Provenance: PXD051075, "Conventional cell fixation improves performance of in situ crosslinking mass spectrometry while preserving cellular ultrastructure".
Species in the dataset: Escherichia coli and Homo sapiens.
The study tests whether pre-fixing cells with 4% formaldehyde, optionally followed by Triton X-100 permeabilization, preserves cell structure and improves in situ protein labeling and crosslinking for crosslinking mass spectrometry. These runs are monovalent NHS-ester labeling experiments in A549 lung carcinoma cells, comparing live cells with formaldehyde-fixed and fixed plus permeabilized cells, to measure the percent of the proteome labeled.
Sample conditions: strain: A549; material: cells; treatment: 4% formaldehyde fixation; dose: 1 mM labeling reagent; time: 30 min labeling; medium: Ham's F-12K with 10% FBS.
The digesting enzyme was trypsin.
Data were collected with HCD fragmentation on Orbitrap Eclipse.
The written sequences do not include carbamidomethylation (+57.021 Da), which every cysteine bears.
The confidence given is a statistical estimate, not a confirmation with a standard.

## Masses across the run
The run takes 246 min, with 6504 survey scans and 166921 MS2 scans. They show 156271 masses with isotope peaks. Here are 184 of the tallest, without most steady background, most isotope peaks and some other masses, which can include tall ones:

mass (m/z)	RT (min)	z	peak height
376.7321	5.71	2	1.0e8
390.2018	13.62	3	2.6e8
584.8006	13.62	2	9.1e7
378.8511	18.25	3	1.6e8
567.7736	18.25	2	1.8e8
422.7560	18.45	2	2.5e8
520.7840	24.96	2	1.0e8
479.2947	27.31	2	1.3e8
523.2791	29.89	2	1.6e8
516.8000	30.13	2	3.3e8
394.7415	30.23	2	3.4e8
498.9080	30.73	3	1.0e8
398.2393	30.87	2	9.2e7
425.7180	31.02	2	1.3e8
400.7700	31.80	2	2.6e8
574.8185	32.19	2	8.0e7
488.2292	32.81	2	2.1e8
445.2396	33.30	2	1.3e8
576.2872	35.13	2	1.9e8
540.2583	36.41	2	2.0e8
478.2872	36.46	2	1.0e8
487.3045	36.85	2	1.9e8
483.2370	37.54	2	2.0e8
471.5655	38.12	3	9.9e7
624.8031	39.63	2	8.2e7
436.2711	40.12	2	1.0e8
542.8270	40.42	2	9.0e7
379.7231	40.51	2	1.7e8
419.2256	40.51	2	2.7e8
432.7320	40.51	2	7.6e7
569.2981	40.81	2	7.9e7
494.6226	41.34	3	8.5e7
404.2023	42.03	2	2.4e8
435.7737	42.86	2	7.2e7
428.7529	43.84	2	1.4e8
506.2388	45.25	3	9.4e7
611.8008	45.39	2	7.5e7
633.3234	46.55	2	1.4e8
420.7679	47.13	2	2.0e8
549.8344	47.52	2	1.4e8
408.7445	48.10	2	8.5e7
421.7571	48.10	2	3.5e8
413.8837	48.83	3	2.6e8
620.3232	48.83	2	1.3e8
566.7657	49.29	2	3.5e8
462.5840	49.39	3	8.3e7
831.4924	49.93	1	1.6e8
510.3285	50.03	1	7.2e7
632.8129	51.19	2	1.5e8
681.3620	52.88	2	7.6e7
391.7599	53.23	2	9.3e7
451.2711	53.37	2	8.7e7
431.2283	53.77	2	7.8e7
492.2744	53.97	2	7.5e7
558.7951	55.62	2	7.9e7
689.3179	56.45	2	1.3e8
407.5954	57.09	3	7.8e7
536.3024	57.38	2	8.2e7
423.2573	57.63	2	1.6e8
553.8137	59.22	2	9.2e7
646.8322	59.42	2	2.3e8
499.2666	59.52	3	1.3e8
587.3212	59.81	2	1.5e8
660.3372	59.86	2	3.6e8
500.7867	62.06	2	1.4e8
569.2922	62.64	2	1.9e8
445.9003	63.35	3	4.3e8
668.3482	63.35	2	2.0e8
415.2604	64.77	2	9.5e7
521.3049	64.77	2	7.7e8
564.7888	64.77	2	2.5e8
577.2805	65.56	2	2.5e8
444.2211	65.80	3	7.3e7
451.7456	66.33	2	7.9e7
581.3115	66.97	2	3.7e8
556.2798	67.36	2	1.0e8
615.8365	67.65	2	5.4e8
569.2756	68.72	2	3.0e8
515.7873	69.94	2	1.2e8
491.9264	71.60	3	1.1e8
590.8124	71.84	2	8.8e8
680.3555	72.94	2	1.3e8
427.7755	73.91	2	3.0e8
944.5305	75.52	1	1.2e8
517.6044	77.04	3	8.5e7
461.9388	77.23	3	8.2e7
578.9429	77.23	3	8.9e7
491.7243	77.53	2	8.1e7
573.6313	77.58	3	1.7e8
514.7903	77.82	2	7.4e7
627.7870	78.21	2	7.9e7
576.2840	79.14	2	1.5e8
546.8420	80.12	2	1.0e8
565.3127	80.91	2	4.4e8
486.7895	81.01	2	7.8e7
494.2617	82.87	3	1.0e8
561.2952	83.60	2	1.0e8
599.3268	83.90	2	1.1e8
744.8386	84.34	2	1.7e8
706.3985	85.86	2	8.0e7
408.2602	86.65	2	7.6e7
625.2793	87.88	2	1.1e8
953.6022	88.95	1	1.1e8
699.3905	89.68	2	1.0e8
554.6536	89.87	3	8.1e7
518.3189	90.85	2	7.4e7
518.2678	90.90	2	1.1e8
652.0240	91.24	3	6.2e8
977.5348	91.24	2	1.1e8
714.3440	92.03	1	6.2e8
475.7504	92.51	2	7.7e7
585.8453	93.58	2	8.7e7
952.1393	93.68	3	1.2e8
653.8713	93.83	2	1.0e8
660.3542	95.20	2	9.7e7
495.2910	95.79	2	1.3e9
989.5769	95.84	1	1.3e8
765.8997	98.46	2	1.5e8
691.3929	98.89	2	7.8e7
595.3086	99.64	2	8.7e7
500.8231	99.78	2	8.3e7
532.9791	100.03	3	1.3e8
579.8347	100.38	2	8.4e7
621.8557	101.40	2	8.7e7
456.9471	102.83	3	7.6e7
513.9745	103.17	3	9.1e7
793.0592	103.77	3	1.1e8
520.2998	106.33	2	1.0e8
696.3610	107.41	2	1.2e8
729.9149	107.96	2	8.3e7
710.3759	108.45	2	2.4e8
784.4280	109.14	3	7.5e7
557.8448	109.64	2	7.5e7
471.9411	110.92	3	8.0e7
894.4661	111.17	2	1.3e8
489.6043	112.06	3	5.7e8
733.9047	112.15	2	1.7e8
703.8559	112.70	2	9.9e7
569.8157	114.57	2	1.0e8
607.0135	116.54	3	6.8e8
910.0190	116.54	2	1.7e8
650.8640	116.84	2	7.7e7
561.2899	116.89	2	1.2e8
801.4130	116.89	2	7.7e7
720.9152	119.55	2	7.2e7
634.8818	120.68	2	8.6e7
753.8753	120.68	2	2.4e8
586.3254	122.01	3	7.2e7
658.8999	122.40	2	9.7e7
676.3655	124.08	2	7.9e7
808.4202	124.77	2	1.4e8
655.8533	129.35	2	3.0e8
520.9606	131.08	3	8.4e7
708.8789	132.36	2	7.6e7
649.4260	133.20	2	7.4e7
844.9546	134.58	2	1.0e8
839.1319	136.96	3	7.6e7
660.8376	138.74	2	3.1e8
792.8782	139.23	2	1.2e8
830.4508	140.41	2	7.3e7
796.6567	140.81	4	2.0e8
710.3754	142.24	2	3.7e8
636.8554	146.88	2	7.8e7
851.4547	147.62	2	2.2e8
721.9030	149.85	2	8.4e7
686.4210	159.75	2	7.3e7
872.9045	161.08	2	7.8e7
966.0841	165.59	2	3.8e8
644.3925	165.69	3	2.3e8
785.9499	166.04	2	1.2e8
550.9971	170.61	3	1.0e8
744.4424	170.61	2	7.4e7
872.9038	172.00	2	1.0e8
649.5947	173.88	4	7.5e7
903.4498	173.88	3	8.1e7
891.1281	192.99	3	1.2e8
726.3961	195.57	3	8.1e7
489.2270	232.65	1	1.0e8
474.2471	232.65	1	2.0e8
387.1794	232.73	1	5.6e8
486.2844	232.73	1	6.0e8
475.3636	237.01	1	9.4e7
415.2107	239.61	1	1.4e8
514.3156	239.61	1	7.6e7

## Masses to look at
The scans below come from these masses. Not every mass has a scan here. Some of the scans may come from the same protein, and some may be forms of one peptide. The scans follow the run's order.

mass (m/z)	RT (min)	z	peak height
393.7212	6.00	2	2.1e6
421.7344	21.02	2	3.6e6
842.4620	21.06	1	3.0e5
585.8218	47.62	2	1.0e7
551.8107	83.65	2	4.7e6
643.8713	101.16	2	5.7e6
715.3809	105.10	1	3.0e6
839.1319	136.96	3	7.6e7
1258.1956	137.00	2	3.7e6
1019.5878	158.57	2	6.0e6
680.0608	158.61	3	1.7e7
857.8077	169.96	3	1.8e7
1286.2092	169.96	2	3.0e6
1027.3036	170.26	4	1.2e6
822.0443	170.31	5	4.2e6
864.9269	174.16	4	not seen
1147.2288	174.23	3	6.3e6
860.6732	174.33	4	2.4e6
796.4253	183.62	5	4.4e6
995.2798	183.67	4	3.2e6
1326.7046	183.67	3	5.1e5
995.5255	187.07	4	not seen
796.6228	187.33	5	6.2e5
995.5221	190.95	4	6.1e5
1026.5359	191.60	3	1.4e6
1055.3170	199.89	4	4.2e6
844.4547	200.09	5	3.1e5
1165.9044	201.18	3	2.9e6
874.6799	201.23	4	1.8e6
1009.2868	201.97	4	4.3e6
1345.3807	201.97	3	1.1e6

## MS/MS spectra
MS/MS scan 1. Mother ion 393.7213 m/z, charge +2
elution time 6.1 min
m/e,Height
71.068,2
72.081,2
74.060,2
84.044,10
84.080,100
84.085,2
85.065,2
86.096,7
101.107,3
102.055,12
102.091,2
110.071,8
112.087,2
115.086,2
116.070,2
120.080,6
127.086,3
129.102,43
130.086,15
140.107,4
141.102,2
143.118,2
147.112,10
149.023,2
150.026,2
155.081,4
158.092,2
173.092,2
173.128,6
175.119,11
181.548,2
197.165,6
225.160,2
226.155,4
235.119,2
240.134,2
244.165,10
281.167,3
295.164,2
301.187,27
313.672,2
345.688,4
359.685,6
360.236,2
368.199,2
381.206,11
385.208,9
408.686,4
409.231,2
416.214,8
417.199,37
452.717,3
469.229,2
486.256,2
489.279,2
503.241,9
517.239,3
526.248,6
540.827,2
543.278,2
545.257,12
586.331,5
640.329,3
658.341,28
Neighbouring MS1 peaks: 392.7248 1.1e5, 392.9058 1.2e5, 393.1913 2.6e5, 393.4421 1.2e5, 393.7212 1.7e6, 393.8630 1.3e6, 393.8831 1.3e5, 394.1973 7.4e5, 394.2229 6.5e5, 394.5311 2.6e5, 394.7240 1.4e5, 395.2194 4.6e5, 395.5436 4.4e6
Peptide: KLEDGPK, 0.99
Fragment matches:
imm E-H2O: 84.04
imm K-NH3: 84.08
imm L/I: 86.10
a1: 101.11
imm E: 102.06
y1-H2O: 129.10
y1-NH3: 130.09
y1: 147.11
b2-NH3: 225.16
y2-H2O: 226.16
b4-NH3 2+: 235.12
y2: 244.17
y3: 301.19
precursor-NH3 2+: 385.21
y4: 416.21
b4-NH3: 469.23
b4: 486.26
b5-NH3: 526.25
b5: 543.28
y5: 545.26
b6: 640.33
y6: 658.34

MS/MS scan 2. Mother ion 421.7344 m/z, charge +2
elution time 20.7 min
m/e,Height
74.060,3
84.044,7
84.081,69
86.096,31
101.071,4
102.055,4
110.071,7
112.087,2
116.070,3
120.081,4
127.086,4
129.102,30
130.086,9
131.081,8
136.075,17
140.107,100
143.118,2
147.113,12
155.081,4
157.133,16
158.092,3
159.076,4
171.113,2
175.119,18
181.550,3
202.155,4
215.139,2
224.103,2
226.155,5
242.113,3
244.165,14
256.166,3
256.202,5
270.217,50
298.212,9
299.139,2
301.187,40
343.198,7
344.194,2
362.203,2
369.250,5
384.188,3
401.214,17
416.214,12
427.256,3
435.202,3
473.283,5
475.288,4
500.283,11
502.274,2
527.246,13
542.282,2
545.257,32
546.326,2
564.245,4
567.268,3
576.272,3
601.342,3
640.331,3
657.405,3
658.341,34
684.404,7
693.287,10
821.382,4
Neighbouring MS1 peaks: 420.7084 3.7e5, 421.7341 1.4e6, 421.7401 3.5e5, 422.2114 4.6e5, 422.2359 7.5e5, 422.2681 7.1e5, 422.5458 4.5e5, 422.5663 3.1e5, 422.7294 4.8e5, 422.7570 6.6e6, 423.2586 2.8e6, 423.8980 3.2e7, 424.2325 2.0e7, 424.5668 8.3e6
Compared with scan 1, the neutral mass is about 56.03 Da heavier. Recurring here: scan 1's y1, y2, y3, y4, y5 and y6. Shifted by that mass: that scan's b4 to 542.28.
Peptide: K[+56.0262]LEDGPK, 0.90
Fragment matches:
imm E-H2O: 84.04
imm K-NH3: 84.08
imm L/I: 86.10
imm E: 102.06
y1-H2O: 129.10
y1-NH3: 130.09
y1: 147.11
a1: 157.13
y2-H2O: 226.16
y2: 244.17
a2: 270.22
b2: 298.21
y3: 301.19
y4: 416.21
b3: 427.26
y5-H2O: 527.25
b4: 542.28
y5: 545.26
y6-H2O: 640.33
y6: 658.34

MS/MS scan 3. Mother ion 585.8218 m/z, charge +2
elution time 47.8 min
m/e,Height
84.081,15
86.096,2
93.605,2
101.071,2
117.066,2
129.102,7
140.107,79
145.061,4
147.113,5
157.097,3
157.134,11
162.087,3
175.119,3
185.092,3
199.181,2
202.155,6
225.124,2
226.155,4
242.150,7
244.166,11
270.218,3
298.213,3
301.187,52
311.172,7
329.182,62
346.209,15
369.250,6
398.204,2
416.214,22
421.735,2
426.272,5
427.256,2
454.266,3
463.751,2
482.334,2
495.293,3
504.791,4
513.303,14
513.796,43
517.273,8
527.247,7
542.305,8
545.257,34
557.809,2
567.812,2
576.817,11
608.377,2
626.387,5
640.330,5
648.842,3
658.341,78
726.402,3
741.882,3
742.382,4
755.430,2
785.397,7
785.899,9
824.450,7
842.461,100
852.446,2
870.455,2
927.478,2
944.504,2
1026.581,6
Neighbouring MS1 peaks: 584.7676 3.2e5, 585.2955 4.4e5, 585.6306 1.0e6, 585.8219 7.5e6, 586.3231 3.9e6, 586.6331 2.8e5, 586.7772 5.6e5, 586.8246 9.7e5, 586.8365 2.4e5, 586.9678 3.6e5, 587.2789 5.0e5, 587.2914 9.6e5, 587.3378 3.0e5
Relative to scan 2, this peptide measures about 328.17 Da heavier. The peaks in common include scan 2's y1, y2, y3, y4, y5 and y6. Shifted by that mass: scan 2's b2 to 626.39 (b5 here), b3 to 755.43 (b6 here), b4 to 870.46 (b7 here).
Peptide: SGK[+56.0262]K[+56.0262]LEDGPK, 0.90
Fragment matches:
imm K-NH3: 84.08
imm L/I: 86.10
a2: 117.07
y1-H2O: 129.10
b2: 145.06
y1: 147.11
y2-H2O: 226.16
GK[+56.0262] internal: 242.15
y2: 244.17
K[+56.0262]L-CO internal: 270.22
K[+56.0262]L internal: 298.21
y3: 301.19
b3-H2O: 311.17
b3: 329.18
K[+56.0262]K[+56.0262] internal: 369.25
y4-H2O: 398.20
y4: 416.21
y7 2+: 421.74
GK[+56.0262]K[+56.0262] internal: 426.27
K[+56.0262]LE internal: 427.26
K[+56.0262]K[+56.0262]L internal: 482.33
b4-H2O: 495.29
y8-H2O 2+: 504.79
b4: 513.30
y8 2+: 513.80
y5-H2O: 527.25
y9 2+: 542.31
y5: 545.26
precursor-H2O 2+: 576.82
b5-H2O: 608.38
b5: 626.39
y6-H2O: 640.33
y6: 658.34
b6: 755.43
y7-H2O: 824.45
y7: 842.46
b7-H2O: 852.45
b7: 870.46
b8: 927.48
y8: 1026.58

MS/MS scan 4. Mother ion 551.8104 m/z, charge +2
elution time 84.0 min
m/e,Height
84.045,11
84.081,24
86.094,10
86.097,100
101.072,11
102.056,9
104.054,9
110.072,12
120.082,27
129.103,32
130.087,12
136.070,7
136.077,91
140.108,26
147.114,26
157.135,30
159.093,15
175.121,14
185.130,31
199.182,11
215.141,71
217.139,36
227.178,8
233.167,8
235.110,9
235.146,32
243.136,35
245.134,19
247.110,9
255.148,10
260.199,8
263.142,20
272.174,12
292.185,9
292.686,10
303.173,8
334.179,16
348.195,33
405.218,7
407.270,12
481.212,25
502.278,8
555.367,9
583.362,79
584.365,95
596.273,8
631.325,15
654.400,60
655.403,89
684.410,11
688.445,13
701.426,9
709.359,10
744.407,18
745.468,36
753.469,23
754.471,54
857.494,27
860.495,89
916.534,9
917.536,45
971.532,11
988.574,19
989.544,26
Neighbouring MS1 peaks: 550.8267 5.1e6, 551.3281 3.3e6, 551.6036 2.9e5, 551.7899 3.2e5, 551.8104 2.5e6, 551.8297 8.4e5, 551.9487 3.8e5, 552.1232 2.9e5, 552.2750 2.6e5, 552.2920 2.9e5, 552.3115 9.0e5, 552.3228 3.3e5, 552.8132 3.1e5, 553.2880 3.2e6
Peptide: LEDGPK[+56.0262]FLK, 0.90
Fragment matches:
imm E-H2O: 84.05
imm K-NH3: 84.08
imm L/I: 86.10
imm E: 102.06
imm F: 120.08
y1-H2O: 129.10
y1-NH3: 130.09
y1: 147.11
a2: 215.14
b2: 243.14
y2: 260.20
y3: 407.27
y5: 688.45
y6: 745.47
y7: 860.50
y8-H2O: 971.53
y8: 989.54

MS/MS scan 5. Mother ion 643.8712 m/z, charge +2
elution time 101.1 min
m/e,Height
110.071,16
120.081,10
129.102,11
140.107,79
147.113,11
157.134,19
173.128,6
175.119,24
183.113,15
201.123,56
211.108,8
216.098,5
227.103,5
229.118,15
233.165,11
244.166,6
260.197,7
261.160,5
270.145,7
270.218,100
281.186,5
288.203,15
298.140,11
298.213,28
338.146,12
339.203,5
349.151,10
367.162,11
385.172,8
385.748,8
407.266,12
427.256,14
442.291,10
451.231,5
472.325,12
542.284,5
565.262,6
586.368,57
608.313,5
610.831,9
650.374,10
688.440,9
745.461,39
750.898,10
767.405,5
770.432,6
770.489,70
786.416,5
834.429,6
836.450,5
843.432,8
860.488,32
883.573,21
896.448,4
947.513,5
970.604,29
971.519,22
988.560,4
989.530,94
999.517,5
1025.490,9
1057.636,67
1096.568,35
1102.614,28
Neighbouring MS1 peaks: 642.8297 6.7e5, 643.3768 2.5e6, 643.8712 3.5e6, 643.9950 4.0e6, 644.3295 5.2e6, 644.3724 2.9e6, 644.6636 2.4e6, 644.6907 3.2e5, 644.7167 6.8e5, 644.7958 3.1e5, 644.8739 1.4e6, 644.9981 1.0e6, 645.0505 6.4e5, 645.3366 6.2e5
Against scan 4, the neutral mass is about 184.12 Da heavier. The peaks in common include that scan's y1, y2, y3, y5, y6, y7 and y8. Moved by the same mass: that scan's b2 to 427.26 (b3 here).
Peptide: K[+56.0262]LEDGPK[+56.0262]FLK, 0.90
Fragment matches:
imm F: 120.08
y1-H2O: 129.10
y1: 147.11
a1: 157.13
y2: 260.20
a2: 270.22
b2-NH3: 281.19
b2: 298.21
GPK[+56.0262] internal: 339.20
y3: 407.27
b3: 427.26
b4: 542.28
y5: 688.44
y6: 745.46
y7: 860.49
y8-H2O: 971.52
y8: 989.53
y9: 1102.61

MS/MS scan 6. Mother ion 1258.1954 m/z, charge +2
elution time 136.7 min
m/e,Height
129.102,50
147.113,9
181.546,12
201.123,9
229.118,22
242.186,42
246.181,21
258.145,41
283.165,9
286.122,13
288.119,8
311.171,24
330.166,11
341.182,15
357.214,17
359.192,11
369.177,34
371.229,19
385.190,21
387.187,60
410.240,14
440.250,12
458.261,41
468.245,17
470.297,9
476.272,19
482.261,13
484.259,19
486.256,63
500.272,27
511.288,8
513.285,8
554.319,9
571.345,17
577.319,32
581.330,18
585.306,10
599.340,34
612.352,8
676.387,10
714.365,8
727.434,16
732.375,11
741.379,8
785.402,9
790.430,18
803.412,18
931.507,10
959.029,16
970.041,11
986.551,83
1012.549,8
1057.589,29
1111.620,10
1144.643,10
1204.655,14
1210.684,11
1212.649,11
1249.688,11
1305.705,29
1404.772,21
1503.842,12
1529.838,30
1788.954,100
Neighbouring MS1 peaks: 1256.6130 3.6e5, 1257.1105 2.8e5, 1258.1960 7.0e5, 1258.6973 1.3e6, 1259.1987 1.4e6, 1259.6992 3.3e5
Peptide: VETGVLKPGMVVTFAPVNVTTEVK, 0.99
Fragment matches:
y1-H2O: 129.10
y1: 147.11
a2: 201.12
b2: 229.12
LK internal: 242.19
y2: 246.18
TGV internal: 258.15
PGM internal: 286.12
ETG internal: 288.12
PVN internal: 311.17
b3: 330.17
y3-H2O: 357.21
a4: 359.19
b4-H2O: 369.18
TGVL internal: 371.23
PGMV internal: 385.19
b4: 387.19
PVNV internal: 410.24
y4-H2O: 458.26
b5-H2O: 468.25
y4: 476.27
PGMVV internal: 484.26
b5: 486.26
PVNVT internal: 511.29
a6: 571.35
y5: 577.32
b6-H2O: 581.33
PGMVVT internal: 585.31
b6: 599.34
y6: 676.39
b7: 727.43
y7: 790.43
y18 2+: 959.03
b19 2+: 970.04
y9: 986.55
b10: 1012.55
y10: 1057.59
b11: 1111.62
y11: 1204.66
b12: 1210.68
precursor-NH3 2+: 1249.69
y12: 1305.71
y13: 1404.77
y14: 1503.84
b15: 1529.84
y17: 1788.95

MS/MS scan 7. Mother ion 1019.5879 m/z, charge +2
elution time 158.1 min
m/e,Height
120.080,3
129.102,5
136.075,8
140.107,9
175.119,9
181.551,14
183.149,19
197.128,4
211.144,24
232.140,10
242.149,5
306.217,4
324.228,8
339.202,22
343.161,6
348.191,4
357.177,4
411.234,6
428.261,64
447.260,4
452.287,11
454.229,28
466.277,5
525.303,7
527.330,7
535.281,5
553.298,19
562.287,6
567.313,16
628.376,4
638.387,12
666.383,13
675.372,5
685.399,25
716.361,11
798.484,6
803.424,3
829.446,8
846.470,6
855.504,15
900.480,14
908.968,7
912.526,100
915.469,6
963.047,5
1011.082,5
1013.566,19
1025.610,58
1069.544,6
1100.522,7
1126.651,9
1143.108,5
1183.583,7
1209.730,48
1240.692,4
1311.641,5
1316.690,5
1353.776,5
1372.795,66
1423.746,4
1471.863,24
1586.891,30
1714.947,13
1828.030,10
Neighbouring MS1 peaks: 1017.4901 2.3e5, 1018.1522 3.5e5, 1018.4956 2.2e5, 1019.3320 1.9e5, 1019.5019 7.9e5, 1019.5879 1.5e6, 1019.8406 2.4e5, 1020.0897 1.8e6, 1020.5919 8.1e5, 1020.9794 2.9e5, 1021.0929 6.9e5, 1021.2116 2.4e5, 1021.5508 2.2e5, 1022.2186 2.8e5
Peptide: LPLQDVYK[+56.0262]IGGIGTVPVGR, 0.90
Fragment matches:
imm Y: 136.08
y1: 175.12
a2: 183.15
VP internal: 197.13
b2: 211.14
y2: 232.14
LQ internal: 242.15
b3-H2O: 306.22
b3: 324.23
PLQ internal: 339.20
QDV internal: 343.16
YK[+56.0262] internal: 348.19
LQD internal: 357.18
y4-NH3: 411.23
y4: 428.26
VYK[+56.0262] internal: 447.26
b4: 452.29
PLQD internal: 454.23
y5: 527.33
PLQDV internal: 553.30
DVYK[+56.0262] internal: 562.29
b5: 567.31
y6: 628.38
a6: 638.39
b6: 666.38
y7: 685.40
PLQDVY internal: 716.36
y8: 798.48
b7: 829.45
y9: 855.50
y10: 912.53
y18 2+: 963.05
precursor-NH3 2+: 1011.08
b8: 1013.57
y11: 1025.61
b9: 1126.65
y12: 1209.73
b11: 1240.69
b12: 1353.78
y13: 1372.80
y14: 1471.86
y15: 1586.89
y16: 1714.95
y17: 1828.03

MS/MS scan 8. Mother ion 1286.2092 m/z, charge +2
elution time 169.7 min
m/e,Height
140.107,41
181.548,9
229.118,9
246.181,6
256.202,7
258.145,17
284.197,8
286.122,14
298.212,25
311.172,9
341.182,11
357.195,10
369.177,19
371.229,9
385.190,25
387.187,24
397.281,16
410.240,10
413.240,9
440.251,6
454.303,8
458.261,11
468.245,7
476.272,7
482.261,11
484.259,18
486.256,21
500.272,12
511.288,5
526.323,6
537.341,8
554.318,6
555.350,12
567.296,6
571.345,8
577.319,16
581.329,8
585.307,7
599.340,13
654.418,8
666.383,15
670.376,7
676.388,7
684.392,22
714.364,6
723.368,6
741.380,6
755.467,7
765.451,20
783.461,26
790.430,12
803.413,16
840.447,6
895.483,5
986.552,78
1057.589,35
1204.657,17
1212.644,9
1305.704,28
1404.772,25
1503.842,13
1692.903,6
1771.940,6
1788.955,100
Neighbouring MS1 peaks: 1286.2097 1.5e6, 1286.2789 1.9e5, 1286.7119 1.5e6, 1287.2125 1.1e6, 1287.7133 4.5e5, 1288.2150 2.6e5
Compared with scan 6, this peptide measures about 56.03 Da heavier. Recurring here: that scan's y7, y9, y10, y11, y12, y13, y14 and y17. Moved by the same mass: scan 6's b7 to 783.46.
Peptide: VETGVLK[+56.0262]PGMVVTFAPVNVTTEVK, 0.90
Fragment matches:
b2: 229.12
y2: 246.18
TGV internal: 258.15
PGM internal: 286.12
LK[+56.0262] internal: 298.21
PVN internal: 311.17
b4-H2O: 369.18
TGVL internal: 371.23
PGMV internal: 385.19
b4: 387.19
VLK[+56.0262] internal: 397.28
PVNV internal: 410.24
GVLK[+56.0262] internal: 454.30
y4-H2O: 458.26
b5-H2O: 468.25
y4: 476.27
PGMVV internal: 484.26
b5: 486.26
PVNVT internal: 511.29
a6: 571.35
y5: 577.32
b6-H2O: 581.33
PGMVVT internal: 585.31
b6: 599.34
y6: 676.39
a7: 755.47
b7-H2O: 765.45
b7: 783.46
y7: 790.43
y9: 986.55
y10: 1057.59
y11: 1204.66
y12: 1305.70
y13: 1404.77
y14: 1503.84
y17-NH3: 1771.94
y17: 1788.96

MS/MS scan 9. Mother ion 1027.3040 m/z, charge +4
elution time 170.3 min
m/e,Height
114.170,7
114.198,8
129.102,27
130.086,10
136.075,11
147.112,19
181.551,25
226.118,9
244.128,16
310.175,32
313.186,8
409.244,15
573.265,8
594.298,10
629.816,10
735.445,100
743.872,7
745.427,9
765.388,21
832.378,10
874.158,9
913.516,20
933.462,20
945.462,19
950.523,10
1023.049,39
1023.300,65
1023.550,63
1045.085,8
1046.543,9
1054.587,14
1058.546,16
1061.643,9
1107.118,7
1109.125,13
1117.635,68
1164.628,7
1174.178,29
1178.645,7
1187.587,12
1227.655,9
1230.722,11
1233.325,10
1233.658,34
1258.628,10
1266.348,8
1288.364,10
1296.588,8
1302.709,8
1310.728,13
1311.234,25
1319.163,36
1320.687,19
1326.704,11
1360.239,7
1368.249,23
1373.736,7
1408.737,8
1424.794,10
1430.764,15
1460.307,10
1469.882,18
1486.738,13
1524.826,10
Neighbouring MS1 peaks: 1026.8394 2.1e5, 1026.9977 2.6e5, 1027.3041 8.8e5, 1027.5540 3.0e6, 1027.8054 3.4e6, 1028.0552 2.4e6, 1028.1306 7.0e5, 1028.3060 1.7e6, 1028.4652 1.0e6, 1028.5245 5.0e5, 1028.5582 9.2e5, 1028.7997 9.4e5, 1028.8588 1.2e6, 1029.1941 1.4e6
Peptide: KDGNASGTTLLEALDCILPPTRPTDKPLRLPLQDVYK, 0.90
Fragment matches:
y1-H2O: 129.10
y1-NH3: 130.09
imm Y: 136.08
y1: 147.11
b2-H2O: 226.12
b2: 244.13
y2: 310.18
y3: 409.24
b6: 573.27
b12 2+: 594.30
b13 2+: 629.82
y12 2+: 735.45
b15 2+: 743.87
y19 3+: 745.43
b9: 832.38
y22 3+: 874.16
b10: 945.46
precursor-NH3 4+: 1023.05
precursor-NH3 4+ iso1: 1023.30
precursor-NH3 4+ iso2: 1023.55
y27 3+: 1054.59
b11: 1058.55
y19-NH3 2+: 1109.13
y19 2+: 1117.64
y20 2+: 1174.18
y31 3+: 1178.65
b12: 1187.59
y21 2+: 1230.72
b34 3+: 1233.33
b34 3+ iso1: 1233.66
b13: 1258.63
b35 3+: 1266.35
y35 3+: 1288.36
y22 2+: 1310.73
y22 2+ iso1: 1311.23
b25 2+: 1319.16
y36 3+: 1326.70
y23 2+: 1368.25
y24 2+: 1424.79
y25 2+: 1460.31
y12: 1469.88
b15: 1486.74
y26 2+: 1524.83

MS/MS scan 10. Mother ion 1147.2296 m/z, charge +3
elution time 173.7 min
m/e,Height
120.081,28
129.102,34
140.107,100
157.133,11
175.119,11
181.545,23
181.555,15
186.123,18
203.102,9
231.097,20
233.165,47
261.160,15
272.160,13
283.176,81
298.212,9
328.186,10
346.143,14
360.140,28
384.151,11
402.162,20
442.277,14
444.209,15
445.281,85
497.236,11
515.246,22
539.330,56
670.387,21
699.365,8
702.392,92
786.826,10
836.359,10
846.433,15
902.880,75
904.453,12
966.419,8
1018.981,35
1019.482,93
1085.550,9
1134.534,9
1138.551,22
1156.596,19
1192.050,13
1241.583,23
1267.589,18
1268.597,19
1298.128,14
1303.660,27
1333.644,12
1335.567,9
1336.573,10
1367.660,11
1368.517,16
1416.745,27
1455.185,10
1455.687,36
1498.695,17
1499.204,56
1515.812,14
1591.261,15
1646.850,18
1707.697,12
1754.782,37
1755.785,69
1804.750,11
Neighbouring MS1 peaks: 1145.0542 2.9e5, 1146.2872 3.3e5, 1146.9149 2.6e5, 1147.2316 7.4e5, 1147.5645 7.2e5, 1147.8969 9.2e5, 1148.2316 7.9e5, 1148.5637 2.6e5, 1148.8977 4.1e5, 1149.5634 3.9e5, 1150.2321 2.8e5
Peptide: FLK[+56.0262]SGDAAIVDMVPGKPMCVESFSDYPPLGR, 0.40 / anything else, 0.60
Fragment matches:
imm F: 120.08
y1: 175.12
a2: 233.17
b2: 261.16
PGK internal: 283.18
IVD internal: 328.19
VDM internal: 346.14
y4: 442.28
K[+56.0262]SGD internal: 444.21
b3: 445.28
y5: 539.33
y6: 702.39
b8: 846.43
y8: 904.45
y18 2+: 1018.98
y10: 1138.55
b11-NH3: 1156.60
y11: 1267.59
y11 iso1: 1268.60
y15: 1754.78
y15 iso1: 1755.79

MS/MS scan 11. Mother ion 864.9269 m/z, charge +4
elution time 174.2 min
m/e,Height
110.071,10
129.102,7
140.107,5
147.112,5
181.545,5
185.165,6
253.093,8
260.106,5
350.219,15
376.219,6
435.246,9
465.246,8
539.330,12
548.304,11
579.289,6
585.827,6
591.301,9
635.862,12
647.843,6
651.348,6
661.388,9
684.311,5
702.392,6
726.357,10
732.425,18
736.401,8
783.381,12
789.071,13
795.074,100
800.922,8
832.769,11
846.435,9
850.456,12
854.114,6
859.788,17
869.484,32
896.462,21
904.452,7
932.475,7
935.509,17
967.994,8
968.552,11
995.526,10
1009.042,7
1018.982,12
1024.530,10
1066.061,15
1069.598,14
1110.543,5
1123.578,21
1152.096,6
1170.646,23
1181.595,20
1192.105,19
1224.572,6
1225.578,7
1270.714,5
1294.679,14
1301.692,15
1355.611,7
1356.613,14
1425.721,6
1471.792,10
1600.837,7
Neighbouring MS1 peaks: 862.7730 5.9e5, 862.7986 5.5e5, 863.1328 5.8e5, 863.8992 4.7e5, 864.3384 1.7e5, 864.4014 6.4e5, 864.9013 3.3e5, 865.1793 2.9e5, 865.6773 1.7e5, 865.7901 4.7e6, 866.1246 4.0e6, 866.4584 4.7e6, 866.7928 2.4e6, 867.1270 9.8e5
Peptide: FLK[+56.0262]SGDAAIVDM[+15.9949]VPGKPMCVESFSDYPPLGR picked at isotope +1, 0.40 / anything else, 0.60
Fragment matches:
y5: 539.33
y6: 702.39
b8: 846.44
y8: 904.45
y18 2+: 1018.98

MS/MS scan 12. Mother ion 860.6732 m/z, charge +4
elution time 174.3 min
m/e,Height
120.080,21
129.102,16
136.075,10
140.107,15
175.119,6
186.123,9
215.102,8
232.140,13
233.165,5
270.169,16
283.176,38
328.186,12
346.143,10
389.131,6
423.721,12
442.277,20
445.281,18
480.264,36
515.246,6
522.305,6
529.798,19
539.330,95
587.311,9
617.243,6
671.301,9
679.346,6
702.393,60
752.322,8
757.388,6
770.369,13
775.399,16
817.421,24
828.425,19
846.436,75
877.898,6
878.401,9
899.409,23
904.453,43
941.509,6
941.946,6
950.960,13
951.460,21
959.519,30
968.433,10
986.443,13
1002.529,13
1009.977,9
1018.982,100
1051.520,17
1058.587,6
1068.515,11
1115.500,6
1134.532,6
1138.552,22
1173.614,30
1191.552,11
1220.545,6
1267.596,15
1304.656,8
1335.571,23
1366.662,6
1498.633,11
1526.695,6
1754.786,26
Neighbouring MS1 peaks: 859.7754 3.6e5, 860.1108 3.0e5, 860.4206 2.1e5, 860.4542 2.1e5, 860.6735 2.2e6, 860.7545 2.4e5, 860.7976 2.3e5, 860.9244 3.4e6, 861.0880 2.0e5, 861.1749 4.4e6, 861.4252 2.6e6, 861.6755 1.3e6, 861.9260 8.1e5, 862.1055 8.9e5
Peptide: FLK[+56.0262]SGDAAIVDMVPGKPMCVESFSDYPPLGR, 0.25 / anything else, 0.75
Fragment matches:
imm F: 120.08
imm Y: 136.08
y1: 175.12
GK internal: 186.12
VD internal: 215.10
y2: 232.14
a2: 233.17
y5 2+: 270.17
PGK internal: 283.18
IVD internal: 328.19
VDM internal: 346.14
PMC internal: 389.13
b8 2+: 423.72
y4: 442.28
b3: 445.28
b9 2+: 480.26
y5-NH3: 522.31
b10 2+: 529.80
y5: 539.33
b11 2+: 587.31
PMCVE internal: 617.24
PGKPMC internal: 671.30
y6: 702.39
b7-H2O: 757.39
b7: 775.40
y7: 817.42
b8-H2O: 828.43
b8: 846.44
y15 2+: 877.90
y15 2+ iso1: 878.40
y8: 904.45
b9-H2O: 941.51
y16 2+: 941.95
b9: 959.52
y18-H2O 2+: 1009.98
y18 2+: 1018.98
y9: 1051.52
b10: 1058.59
y19 2+: 1068.52
y10: 1138.55
b11: 1173.61
y21 2+: 1191.55
y11: 1267.60
b12: 1304.66
y12: 1366.66
y13: 1526.70
y15: 1754.79

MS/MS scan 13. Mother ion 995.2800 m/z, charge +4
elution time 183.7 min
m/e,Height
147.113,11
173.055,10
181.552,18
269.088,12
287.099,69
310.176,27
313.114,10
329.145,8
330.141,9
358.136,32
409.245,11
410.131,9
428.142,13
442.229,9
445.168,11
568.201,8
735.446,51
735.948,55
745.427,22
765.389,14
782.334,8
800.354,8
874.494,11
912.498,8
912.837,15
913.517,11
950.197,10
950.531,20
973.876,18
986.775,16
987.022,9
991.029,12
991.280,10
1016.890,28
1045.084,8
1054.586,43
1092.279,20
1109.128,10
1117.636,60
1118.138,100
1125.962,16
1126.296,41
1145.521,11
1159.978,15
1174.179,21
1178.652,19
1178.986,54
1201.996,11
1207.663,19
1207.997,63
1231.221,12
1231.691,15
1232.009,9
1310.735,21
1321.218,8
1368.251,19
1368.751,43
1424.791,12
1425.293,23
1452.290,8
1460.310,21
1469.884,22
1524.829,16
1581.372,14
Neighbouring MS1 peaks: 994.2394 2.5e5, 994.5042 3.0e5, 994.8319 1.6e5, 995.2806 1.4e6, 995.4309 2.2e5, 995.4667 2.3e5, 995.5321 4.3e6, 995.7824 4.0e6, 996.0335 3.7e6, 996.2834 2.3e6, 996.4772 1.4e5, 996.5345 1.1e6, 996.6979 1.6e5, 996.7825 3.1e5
Against scan 9, this peptide measures about 128.10 Da lighter. The peaks in common include scan 9's y20 2+, y22 2+, y23 2+, y24 2+, y25 2+, y26 2+, y27 3+ and y31 3+. Moved by the same mass: that scan's b6 to 445.17 (b5 here).
Peptide: DGNASGTTLLEALDCILPPTRPTDKPLRLPLQDVYK, 0.98
Fragment matches:
y1: 147.11
b2: 173.06
b3-H2O: 269.09
b3: 287.10
y2: 310.18
a4: 330.14
b4: 358.14
y3: 409.25
b5-NH3: 428.14
PTDK internal: 442.23
b5: 445.17
y12 2+: 735.45
y12 2+ iso1: 735.95
y19 3+: 745.43
y23 3+: 912.50
y23 3+ iso1: 912.84
y24 3+: 950.20
y24 3+ iso1: 950.53
y25 3+: 973.88
precursor-NH3 4+: 991.03
precursor-NH3 4+ iso1: 991.28
y26 3+: 1016.89
y27 3+: 1054.59
y28 3+: 1092.28
y19-NH3 2+: 1109.13
y19 2+: 1117.64
y19 2+ iso1: 1118.14
y29 3+: 1125.96
y29 3+ iso1: 1126.30
y20 2+: 1174.18
y31 3+: 1178.65
y31 3+ iso1: 1178.99
y32 3+: 1207.66
y32 3+ iso1: 1208.00
y22 2+: 1310.74
y23 2+: 1368.25
y23 2+ iso1: 1368.75
y24 2+: 1424.79
y24 2+ iso1: 1425.29
y25 2+: 1460.31
y12: 1469.88
y26 2+: 1524.83
y27 2+: 1581.37

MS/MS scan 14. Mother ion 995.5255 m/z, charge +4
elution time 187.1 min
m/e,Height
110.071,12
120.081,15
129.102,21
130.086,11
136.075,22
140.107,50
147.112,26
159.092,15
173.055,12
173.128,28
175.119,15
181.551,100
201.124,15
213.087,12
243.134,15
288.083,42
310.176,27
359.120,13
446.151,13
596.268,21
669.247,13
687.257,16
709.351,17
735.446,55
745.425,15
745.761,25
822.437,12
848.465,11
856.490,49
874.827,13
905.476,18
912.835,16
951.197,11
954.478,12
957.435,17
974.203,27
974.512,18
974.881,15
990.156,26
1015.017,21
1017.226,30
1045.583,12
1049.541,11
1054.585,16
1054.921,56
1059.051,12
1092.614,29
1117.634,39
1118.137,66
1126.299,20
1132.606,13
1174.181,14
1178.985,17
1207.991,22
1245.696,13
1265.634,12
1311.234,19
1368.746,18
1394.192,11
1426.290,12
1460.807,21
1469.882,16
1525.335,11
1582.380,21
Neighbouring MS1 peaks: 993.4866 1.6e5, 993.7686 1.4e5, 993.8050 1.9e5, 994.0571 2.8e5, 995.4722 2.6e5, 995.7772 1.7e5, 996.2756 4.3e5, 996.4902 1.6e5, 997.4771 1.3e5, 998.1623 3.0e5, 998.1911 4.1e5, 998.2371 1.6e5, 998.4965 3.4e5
Peptide: DGN[+0.9840]ASGTTLLEALDCILPPTRPTDKPLRLPLQDVYK, 0.40 / anything else, 0.60
Fragment matches:
y1-H2O: 129.10
y1-NH3: 130.09
imm Y: 136.08
y1: 147.11
b2: 173.06
b3: 288.08
y2: 310.18
b4: 359.12
b5: 446.15
b8-H2O: 687.26
y12 2+: 735.45
y19 3+: 745.43
y19 3+ iso1: 745.76
y27 3+: 1054.59
y27 3+ iso1: 1054.92
y19 2+: 1117.63
y19 2+ iso1: 1118.14
y20 2+: 1174.18
y12: 1469.88

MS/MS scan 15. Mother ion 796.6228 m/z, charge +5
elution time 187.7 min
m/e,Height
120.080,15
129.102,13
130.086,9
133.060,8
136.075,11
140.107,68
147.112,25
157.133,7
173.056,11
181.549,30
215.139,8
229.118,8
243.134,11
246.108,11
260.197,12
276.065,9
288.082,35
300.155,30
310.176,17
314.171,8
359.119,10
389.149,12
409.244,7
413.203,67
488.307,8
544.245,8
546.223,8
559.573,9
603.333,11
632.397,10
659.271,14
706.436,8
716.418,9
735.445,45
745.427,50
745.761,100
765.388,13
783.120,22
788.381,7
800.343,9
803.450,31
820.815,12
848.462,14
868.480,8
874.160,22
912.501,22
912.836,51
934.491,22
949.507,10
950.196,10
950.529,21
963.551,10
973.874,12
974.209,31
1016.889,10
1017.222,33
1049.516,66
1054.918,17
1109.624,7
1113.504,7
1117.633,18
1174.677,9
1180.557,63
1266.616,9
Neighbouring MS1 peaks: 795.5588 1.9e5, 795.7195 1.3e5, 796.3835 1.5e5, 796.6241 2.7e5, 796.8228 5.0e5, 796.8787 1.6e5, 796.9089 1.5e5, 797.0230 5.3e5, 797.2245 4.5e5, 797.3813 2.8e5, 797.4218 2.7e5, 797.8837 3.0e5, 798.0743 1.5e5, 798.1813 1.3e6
Against scan 13, this peptide measures about 0.99 Da heavier. The peaks in common include that scan's y3, y12 2+, y19 2+, y19 3+, y23 3+, y24 3+, y25 3+ and y26 3+. Moved by the same mass: that scan's b3 to 288.08, b4 to 359.12.
Peptide: DGN[+0.9840]ASGTTLLEALDCILPPTRPTDKPLRLPLQDVYK, 0.90
Fragment matches:
y1-H2O: 129.10
y1-NH3: 130.09
imm Y: 136.08
y1: 147.11
b2: 173.06
SGT internal: 246.11
b3: 288.08
ALD internal: 300.16
y2: 310.18
LEA internal: 314.17
b4: 359.12
LDC internal: 389.15
y3: 409.24
y12 2+: 735.45
y19 3+: 745.43
y19 3+ iso1: 745.76
y20 3+: 783.12
b9-H2O: 800.34
y21 3+: 820.82
y22 3+: 874.16
y23 3+: 912.50
y23 3+ iso1: 912.84
y24 3+: 950.20
y24 3+ iso1: 950.53
y25 3+: 973.87
y25 3+ iso1: 974.21
y26 3+: 1016.89
y26 3+ iso1: 1017.22
b12-H2O: 1113.50
y19 2+: 1117.63

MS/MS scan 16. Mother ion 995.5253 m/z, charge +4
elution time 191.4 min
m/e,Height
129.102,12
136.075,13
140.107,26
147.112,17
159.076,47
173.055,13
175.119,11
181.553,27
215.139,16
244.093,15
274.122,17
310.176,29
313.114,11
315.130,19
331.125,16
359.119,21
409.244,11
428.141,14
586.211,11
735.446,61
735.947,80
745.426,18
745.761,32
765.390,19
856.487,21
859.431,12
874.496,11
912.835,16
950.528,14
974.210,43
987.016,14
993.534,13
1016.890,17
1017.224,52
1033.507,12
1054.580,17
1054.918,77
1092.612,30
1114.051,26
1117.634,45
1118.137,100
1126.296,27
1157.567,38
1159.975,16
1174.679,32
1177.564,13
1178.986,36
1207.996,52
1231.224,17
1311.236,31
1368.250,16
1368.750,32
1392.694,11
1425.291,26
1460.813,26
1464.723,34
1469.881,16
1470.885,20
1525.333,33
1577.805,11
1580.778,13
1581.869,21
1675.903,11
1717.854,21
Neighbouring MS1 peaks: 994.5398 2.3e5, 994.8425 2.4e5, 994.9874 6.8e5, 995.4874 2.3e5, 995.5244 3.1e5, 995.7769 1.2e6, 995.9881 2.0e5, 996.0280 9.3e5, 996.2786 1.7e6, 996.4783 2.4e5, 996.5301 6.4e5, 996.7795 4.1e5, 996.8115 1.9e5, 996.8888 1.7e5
The same neutral mass as scan 15, in a different charge state, but 4 min later. A modification may sit on another residue here, which would move the fragments between the two sites. Recurring here: scan 15's b2, y1, y2 and y3.
Peptide: DGNASGTTLLEALDCILPPTRPTDKPLRLPLQ[+0.9840]DVYK, 0.75 / anything else, 0.25
Fragment matches:
y1-H2O: 129.10
imm Y: 136.08
y1: 147.11
AS internal: 159.08
b2: 173.06
TL internal: 215.14
CI internal: 274.12
y2: 310.18
y3: 409.24
b5-NH3: 428.14
b7-NH3: 586.21
y12 2+: 735.95
y19 3+: 745.76
y22 3+: 874.50
y23 3+: 912.84
y24 3+: 950.53
y25 3+: 974.21
y26 3+: 1017.22
y27 3+: 1054.92
y28 3+: 1092.61
y19 2+: 1118.14
y29 3+: 1126.30
y30 3+: 1159.98
y20 2+: 1174.68
y31 3+: 1178.99
y32 3+: 1208.00
y21 2+: 1231.22
y22 2+: 1311.24
y23 2+: 1368.75
y24 2+: 1425.29
y25 2+: 1460.81
y12: 1470.89
y26 2+: 1525.33
y27 2+: 1581.87

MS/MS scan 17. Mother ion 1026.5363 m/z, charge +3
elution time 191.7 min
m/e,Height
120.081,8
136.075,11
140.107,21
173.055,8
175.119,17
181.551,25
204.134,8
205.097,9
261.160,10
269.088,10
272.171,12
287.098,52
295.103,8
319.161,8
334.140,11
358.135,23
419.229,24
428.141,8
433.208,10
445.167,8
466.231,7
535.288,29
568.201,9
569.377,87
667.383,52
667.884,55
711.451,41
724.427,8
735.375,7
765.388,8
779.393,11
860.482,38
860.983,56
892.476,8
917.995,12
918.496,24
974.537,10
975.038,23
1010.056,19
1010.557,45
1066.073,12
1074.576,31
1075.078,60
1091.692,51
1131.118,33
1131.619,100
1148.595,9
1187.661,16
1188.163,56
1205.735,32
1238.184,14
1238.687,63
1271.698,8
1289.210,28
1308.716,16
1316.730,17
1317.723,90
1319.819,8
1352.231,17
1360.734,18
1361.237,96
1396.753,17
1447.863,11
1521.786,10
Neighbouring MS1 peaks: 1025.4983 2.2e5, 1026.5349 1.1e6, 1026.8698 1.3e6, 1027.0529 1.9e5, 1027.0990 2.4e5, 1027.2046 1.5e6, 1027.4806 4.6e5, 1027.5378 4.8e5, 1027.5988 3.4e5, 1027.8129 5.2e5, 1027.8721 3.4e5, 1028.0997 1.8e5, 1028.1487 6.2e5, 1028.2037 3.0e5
Compared with scan 13, the neutral mass is about 900.50 Da lighter. The peaks in common include scan 13's b2, b3, b4 and b5. Shifted by that mass, divided by the ion's charge: that scan's y12 to 569.38 (y4 here), y19 2+ to 667.38 (y11 2+ here), y22 2+ to 860.48 (y14 2+ here), y23 2+ to 918.00 (y15 2+ here), y24 2+ to 974.54 (y16 2+ here).
Peptide: DGNASGTTLLEALDCILPPTRPTDK[+56.0262]PLR, 0.85 / anything else, 0.15
Fragment matches:
b2: 173.06
y1: 175.12
b3-H2O: 269.09
b3: 287.10
b4: 358.14
b5-NH3: 428.14
b5: 445.17
y4: 569.38
y11 2+: 667.38
y11 2+ iso1: 667.88
y14 2+: 860.48
y14 2+ iso1: 860.98
y15 2+: 918.00
y15 2+ iso1: 918.50
y16 2+: 974.54
y16 2+ iso1: 975.04
y17 2+: 1010.06
y17 2+ iso1: 1010.56
y18-NH3 2+: 1066.07
y18 2+: 1074.58
y18 2+ iso1: 1075.08
y19 2+: 1131.12
y20 2+: 1187.66
y21 2+: 1238.18
y23-NH3 2+: 1308.72
y11-NH3: 1316.73
y24-NH3 2+: 1352.23
y24 2+: 1360.73

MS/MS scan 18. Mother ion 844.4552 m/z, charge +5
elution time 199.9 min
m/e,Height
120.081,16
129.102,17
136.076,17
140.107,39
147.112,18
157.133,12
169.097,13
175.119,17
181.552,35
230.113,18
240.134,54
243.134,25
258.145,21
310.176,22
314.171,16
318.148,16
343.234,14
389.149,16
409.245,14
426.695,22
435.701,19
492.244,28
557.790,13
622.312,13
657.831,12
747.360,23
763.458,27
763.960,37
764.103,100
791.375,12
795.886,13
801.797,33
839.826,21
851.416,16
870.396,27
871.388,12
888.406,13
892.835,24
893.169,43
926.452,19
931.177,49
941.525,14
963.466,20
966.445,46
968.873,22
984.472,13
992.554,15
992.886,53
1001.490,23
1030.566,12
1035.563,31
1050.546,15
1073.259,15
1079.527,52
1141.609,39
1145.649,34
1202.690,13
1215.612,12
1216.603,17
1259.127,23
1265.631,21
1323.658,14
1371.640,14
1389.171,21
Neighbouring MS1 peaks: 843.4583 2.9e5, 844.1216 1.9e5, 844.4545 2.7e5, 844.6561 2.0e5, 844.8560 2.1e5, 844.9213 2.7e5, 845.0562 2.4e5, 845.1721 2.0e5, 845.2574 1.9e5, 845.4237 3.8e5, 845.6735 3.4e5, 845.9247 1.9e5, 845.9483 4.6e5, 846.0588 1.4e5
Peptide: K[+56.0262]DGNASGTTLLEALDCILPPTRPTDK[+56.0262]PLRLPLQDVYK, 0.35 / anything else, 0.65
Fragment matches:
y1-H2O: 129.10
imm Y: 136.08
y1: 147.11
a1: 157.13
LE internal: 243.13
y2: 310.18
LEA internal: 314.17
LDC internal: 389.15
y3: 409.25
b9-H2O 2+: 435.70
b10-H2O 2+: 492.24
b11 2+: 557.79
b12 2+: 622.31
b13 2+: 657.83
y12 2+: 763.46
y12 2+ iso1: 763.96
y19 3+: 764.10
y20 3+: 801.80
b9-H2O: 870.40
b9: 888.41
y22 3+: 892.84
y22 3+ iso1: 893.17
y23 3+: 931.18
y24 3+: 968.87
b10-NH3: 984.47
y25 3+: 992.55
b10: 1001.49
y26 3+: 1035.56
y27 3+: 1073.26
y19 2+: 1145.65

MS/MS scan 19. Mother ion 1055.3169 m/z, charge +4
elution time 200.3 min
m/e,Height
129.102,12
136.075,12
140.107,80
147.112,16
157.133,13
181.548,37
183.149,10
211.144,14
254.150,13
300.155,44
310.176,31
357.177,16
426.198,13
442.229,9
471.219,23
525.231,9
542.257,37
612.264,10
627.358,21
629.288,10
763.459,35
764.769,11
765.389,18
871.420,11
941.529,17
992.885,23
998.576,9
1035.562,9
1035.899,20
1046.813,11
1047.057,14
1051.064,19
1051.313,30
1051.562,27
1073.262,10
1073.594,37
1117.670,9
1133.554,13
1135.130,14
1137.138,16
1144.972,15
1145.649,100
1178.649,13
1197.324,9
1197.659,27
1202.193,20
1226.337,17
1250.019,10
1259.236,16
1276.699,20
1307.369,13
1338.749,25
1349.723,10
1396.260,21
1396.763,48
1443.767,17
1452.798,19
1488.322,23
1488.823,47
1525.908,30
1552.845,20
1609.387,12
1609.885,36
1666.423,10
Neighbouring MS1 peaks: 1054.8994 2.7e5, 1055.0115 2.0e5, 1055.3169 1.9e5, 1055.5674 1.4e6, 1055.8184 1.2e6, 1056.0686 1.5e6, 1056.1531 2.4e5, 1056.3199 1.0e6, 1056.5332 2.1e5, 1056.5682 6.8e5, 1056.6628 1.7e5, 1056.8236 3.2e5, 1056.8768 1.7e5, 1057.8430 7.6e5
Peptide: K[+56.0262]DGNASGTTLLEALDCILPPTRPTDK[+56.0262]PLRLPLQDVYK, 0.40 / anything else, 0.60
Fragment matches:
y1-H2O: 129.10
imm Y: 136.08
y1: 147.11
a1: 157.13
LP-CO internal: 183.15
LP internal: 211.14
b2: 300.16
y2: 310.18
b3: 357.18
b4: 471.22
b5-NH3: 525.23
b5: 542.26
b6-NH3: 612.26
b6: 629.29
y12 2+: 763.46
y26 3+: 1035.56
y26 3+ iso1: 1035.90
precursor-NH3 4+: 1051.06
precursor-NH3 4+ iso1: 1051.31
precursor-NH3 4+ iso2: 1051.56
y27 3+: 1073.26
y27 3+ iso1: 1073.59
y19-NH3 2+: 1137.14
y19 2+: 1145.65
y31 3+: 1197.32
y31 3+ iso1: 1197.66
y20 2+: 1202.19
y32 3+: 1226.34
y33 3+: 1250.02
y22 2+: 1338.75
y23 2+: 1396.26
y23 2+ iso1: 1396.76
y24 2+: 1452.80
y25 2+: 1488.32
y25 2+ iso1: 1488.82
y12: 1525.91
y26 2+: 1552.85
y27 2+: 1609.39
y27 2+ iso1: 1609.89

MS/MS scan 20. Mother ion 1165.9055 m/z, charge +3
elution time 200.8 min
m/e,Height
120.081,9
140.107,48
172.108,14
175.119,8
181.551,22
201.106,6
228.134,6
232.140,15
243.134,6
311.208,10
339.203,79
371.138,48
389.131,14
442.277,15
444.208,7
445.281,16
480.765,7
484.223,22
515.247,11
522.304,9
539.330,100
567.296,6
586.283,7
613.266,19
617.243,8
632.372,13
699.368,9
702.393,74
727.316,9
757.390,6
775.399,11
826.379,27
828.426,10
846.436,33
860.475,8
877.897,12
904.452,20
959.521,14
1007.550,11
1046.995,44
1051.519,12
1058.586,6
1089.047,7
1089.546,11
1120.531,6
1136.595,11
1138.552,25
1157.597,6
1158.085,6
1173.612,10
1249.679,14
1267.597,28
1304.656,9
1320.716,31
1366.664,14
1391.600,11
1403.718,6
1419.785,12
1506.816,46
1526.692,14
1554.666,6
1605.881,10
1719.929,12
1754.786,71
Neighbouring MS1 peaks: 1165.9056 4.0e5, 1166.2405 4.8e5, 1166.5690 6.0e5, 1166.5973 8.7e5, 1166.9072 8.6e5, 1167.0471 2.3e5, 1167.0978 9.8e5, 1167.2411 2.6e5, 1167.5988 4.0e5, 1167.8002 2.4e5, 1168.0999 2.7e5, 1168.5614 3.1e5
Peptide: FLK[+56.0262]SGDAAIVDMVPGK[+56.0262]PMCVESFSDYPPLGR, 0.90
Fragment matches:
imm F: 120.08
y1: 175.12
y2: 232.14
PGK[+56.0262] internal: 339.20
PMC internal: 389.13
y4: 442.28
K[+56.0262]SGD internal: 444.21
b3: 445.28
y5-NH3: 522.30
y5: 539.33
PGK[+56.0262]PM internal: 567.30
PMCVE internal: 617.24
y6: 702.39
b7-H2O: 757.39
b7: 775.40
b8-H2O: 828.43
b8: 846.44
y15 2+: 877.90
y8: 904.45
b9: 959.52
y18 2+: 1047.00
y9: 1051.52
b10: 1058.59
y10: 1138.55
b11: 1173.61
y11: 1267.60
b12: 1304.66
y12: 1366.66
b13: 1403.72
y13: 1526.69
y15: 1754.79

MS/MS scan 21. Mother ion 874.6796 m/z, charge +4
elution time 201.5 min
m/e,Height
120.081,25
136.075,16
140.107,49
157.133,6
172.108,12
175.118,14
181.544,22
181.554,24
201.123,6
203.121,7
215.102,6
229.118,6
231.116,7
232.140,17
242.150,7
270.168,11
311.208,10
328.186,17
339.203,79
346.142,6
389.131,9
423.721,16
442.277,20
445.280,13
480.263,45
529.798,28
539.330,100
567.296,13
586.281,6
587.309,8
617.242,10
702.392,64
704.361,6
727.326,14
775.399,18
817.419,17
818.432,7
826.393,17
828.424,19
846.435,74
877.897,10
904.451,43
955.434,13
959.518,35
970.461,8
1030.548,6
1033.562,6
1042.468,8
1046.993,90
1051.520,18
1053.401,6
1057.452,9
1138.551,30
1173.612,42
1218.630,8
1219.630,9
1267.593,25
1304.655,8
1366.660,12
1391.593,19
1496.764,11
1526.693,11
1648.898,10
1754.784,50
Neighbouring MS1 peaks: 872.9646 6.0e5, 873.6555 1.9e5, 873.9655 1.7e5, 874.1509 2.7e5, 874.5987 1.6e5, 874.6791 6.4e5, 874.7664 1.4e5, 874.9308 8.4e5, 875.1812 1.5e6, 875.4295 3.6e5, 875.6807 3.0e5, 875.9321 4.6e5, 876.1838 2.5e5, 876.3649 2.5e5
The same neutral mass as scan 20, at another charge. The peaks in common include scan 20's y9, y10, y11, y12, y13, y15, y15 2+ and y18 2+.
Peptide: FLK[+56.0262]SGDAAIVDMVPGK[+56.0262]PMCVESFSDYPPLGR, 0.70 / anything else, 0.30
Fragment matches:
imm F: 120.08
imm Y: 136.08
y1: 175.12
VE-CO internal: 201.12
MV-CO internal: 203.12
VD internal: 215.10
VE internal: 229.12
MV internal: 231.12
y2: 232.14
GK[+56.0262] internal: 242.15
y5 2+: 270.17
IVD internal: 328.19
PGK[+56.0262] internal: 339.20
VDM internal: 346.14
PMC internal: 389.13
b8 2+: 423.72
y4: 442.28
b3: 445.28
b9 2+: 480.26
b10 2+: 529.80
y5: 539.33
PGK[+56.0262]PM internal: 567.30
b11 2+: 587.31
PMCVE internal: 617.24
y6: 702.39
b6: 704.36
PGK[+56.0262]PMC internal: 727.33
b7: 775.40
y7: 817.42
b8-H2O: 828.42
b8: 846.44
y15 2+: 877.90
y8: 904.45
b9: 959.52
y18 2+: 1046.99
y9: 1051.52
y10: 1138.55
b11: 1173.61
y11: 1267.59
b12: 1304.66
y12: 1366.66
y13: 1526.69
y15: 1754.78

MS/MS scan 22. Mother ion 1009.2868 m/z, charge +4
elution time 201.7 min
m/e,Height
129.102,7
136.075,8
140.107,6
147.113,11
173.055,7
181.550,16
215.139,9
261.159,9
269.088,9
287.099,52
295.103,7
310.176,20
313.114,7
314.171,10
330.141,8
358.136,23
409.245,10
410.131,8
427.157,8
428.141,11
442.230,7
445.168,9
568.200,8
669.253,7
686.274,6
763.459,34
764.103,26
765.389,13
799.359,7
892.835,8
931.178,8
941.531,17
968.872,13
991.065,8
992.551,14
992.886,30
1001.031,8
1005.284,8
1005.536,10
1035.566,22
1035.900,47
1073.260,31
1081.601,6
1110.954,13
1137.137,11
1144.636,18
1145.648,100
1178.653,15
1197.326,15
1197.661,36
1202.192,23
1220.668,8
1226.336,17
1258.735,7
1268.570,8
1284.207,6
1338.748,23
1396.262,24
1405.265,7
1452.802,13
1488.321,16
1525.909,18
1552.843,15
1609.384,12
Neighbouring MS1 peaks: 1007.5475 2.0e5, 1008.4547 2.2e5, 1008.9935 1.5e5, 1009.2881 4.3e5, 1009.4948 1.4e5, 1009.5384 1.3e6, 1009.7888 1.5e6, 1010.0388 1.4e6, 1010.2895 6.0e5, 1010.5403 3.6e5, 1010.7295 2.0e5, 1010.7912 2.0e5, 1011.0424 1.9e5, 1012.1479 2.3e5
Against scan 13, this peptide measures about 56.03 Da heavier. Recurring here: that scan's b2, b3, b4, b5, y1, y2 and y3. Shifted by that mass, divided by the ion's charge: that scan's y12 to 1525.91, y12 2+ to 763.46, y19 2+ to 1145.65, y19 3+ to 764.10, y20 2+ to 1202.19.
Peptide: DGNASGTTLLEALDCILPPTRPTDK[+56.0262]PLRLPLQDVYK, 0.90
Fragment matches:
y1-H2O: 129.10
imm Y: 136.08
y1: 147.11
b2: 173.06
TL internal: 215.14
b3-H2O: 269.09
b3: 287.10
y2: 310.18
LEA internal: 314.17
a4: 330.14
b4: 358.14
y3: 409.25
b5-H2O: 427.16
b5-NH3: 428.14
b5: 445.17
b8-H2O: 686.27
y12 2+: 763.46
y19 3+: 764.10
b9-H2O: 799.36
y22 3+: 892.84
y23 3+: 931.18
y24 3+: 968.87
y25 3+: 992.55
y25 3+ iso1: 992.89
y26 3+: 1035.57
y26 3+ iso1: 1035.90
y27 3+: 1073.26
y28 3+: 1110.95
y19-NH3 2+: 1137.14
y29 3+: 1144.64
y19 2+: 1145.65
y31 3+: 1197.33
y31 3+ iso1: 1197.66
y20 2+: 1202.19
y32 3+: 1226.34
y21 2+: 1258.74
y22 2+: 1338.75
y23 2+: 1396.26
y24 2+: 1452.80
y25 2+: 1488.32
y12: 1525.91
y26 2+: 1552.84
y27 2+: 1609.38

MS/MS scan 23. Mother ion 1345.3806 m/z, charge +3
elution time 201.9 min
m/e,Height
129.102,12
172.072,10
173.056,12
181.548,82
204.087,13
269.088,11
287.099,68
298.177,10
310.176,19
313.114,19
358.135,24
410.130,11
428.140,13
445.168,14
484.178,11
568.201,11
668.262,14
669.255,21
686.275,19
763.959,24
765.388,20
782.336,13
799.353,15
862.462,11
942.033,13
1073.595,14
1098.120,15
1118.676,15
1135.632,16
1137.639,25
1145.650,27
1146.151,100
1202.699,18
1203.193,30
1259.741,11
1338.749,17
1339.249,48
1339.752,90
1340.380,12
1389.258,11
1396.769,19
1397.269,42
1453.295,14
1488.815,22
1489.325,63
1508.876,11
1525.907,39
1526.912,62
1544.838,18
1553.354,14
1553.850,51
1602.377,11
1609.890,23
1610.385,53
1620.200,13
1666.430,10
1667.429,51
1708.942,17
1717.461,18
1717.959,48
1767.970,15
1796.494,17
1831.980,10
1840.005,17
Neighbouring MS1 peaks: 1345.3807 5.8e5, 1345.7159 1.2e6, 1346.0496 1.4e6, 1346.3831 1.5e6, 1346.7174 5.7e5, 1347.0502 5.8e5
Same neutral mass and time as scan 22, whose b2, b3, b4, b5, y2, y12, y19 2+ and y22 2+ are here too. So this is probably the same peptide, although on its own this scan gives no match.
Peptide: unknown

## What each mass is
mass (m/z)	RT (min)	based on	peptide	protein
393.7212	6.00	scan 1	KLEDGPK	EEF1A1 (or a close relative)
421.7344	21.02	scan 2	K[+56.0262]LEDGPK	EEF1A1 (or a close relative)
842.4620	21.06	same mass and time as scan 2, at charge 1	K[+56.0262]LEDGPK	EEF1A1 (or a close relative)
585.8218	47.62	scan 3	SGK[+56.0262]K[+56.0262]LEDGPK	EEF1A1 (or a close relative)
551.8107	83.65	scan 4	LEDGPK[+56.0262]FLK	EEF1A1 (or a close relative)
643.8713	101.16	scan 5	K[+56.0262]LEDGPK[+56.0262]FLK	EEF1A1 (or a close relative)
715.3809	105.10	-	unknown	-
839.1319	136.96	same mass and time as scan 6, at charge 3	VETGVLKPGMVVTFAPVNVTTEVK	EEF1A1 (or a close relative)
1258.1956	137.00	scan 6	VETGVLKPGMVVTFAPVNVTTEVK	EEF1A1 (or a close relative)
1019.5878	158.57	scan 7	LPLQDVYK[+56.0262]IGGIGTVPVGR	EEF1A1 (or a close relative)
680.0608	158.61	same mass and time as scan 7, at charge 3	LPLQDVYK[+56.0262]IGGIGTVPVGR	EEF1A1 (or a close relative)
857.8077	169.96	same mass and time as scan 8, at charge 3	VETGVLK[+56.0262]PGMVVTFAPVNVTTEVK	EEF1A1 (or a close relative)
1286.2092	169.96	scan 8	VETGVLK[+56.0262]PGMVVTFAPVNVTTEVK	EEF1A1 (or a close relative)
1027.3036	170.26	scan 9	KDGNASGTTLLEALDCILPPTRPTDKPLRLPLQDVYK	EEF1A1 (or a close relative)
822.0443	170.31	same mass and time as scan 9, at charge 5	KDGNASGTTLLEALDCILPPTRPTDKPLRLPLQDVYK	EEF1A1 (or a close relative)
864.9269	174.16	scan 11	FLK[+56.0262]SGDAAIVDM[+15.9949]VPGKPMCVESFSDYPPLGR picked at isotope +1 (only a guess)	EEF1A1 (or a close relative), if the peptide is right
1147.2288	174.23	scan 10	FLK[+56.0262]SGDAAIVDMVPGKPMCVESFSDYPPLGR (only a guess)	EEF1A1 (or a close relative), if the peptide is right
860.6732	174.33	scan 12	FLK[+56.0262]SGDAAIVDMVPGKPMCVESFSDYPPLGR (only a guess)	EEF1A1 (or a close relative), if the peptide is right
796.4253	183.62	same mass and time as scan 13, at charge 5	DGNASGTTLLEALDCILPPTRPTDKPLRLPLQDVYK	EEF1A1 (or a close relative)
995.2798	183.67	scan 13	DGNASGTTLLEALDCILPPTRPTDKPLRLPLQDVYK	EEF1A1 (or a close relative)
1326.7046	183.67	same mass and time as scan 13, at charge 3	DGNASGTTLLEALDCILPPTRPTDKPLRLPLQDVYK	EEF1A1 (or a close relative)
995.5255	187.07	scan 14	DGN[+0.9840]ASGTTLLEALDCILPPTRPTDKPLRLPLQDVYK (only a guess)	EEF1A1 (or a close relative), if the peptide is right
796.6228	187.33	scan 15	DGN[+0.9840]ASGTTLLEALDCILPPTRPTDKPLRLPLQDVYK	EEF1A1 (or a close relative)
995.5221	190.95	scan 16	DGNASGTTLLEALDCILPPTRPTDKPLRLPLQ[+0.9840]DVYK (uncertain)	EEF1A1 (or a close relative), if the peptide is right
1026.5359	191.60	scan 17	DGNASGTTLLEALDCILPPTRPTDK[+56.0262]PLR	EEF1A1 (or a close relative)
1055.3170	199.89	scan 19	K[+56.0262]DGNASGTTLLEALDCILPPTRPTDK[+56.0262]PLRLPLQDVYK (only a guess)	EEF1A1 (or a close relative), if the peptide is right
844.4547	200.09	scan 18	K[+56.0262]DGNASGTTLLEALDCILPPTRPTDK[+56.0262]PLRLPLQDVYK (only a guess)	EEF1A1 (or a close relative), if the peptide is right
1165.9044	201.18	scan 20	FLK[+56.0262]SGDAAIVDMVPGK[+56.0262]PMCVESFSDYPPLGR	EEF1A1 (or a close relative)
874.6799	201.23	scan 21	FLK[+56.0262]SGDAAIVDMVPGK[+56.0262]PMCVESFSDYPPLGR (uncertain)	EEF1A1 (or a close relative), if the peptide is right
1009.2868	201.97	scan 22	DGNASGTTLLEALDCILPPTRPTDK[+56.0262]PLRLPLQDVYK	EEF1A1 (or a close relative)
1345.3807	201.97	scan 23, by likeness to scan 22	DGNASGTTLLEALDCILPPTRPTDK[+56.0262]PLRLPLQDVYK	EEF1A1 (or a close relative)

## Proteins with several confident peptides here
- Scans 1, 2, 3, 4, 5, 6, 7, 8, 9, 13, 15, 17, 20 and 22: 10 peptides of Elongation factor 1-alpha 1 (EEF1A1, P68104). These scans cover residues 219-290 and 383-423 of its 462 residues. Each could also come from a close relative. Scans 10, 11, 12, 14, 16, 18, 19 and 21 may belong here too.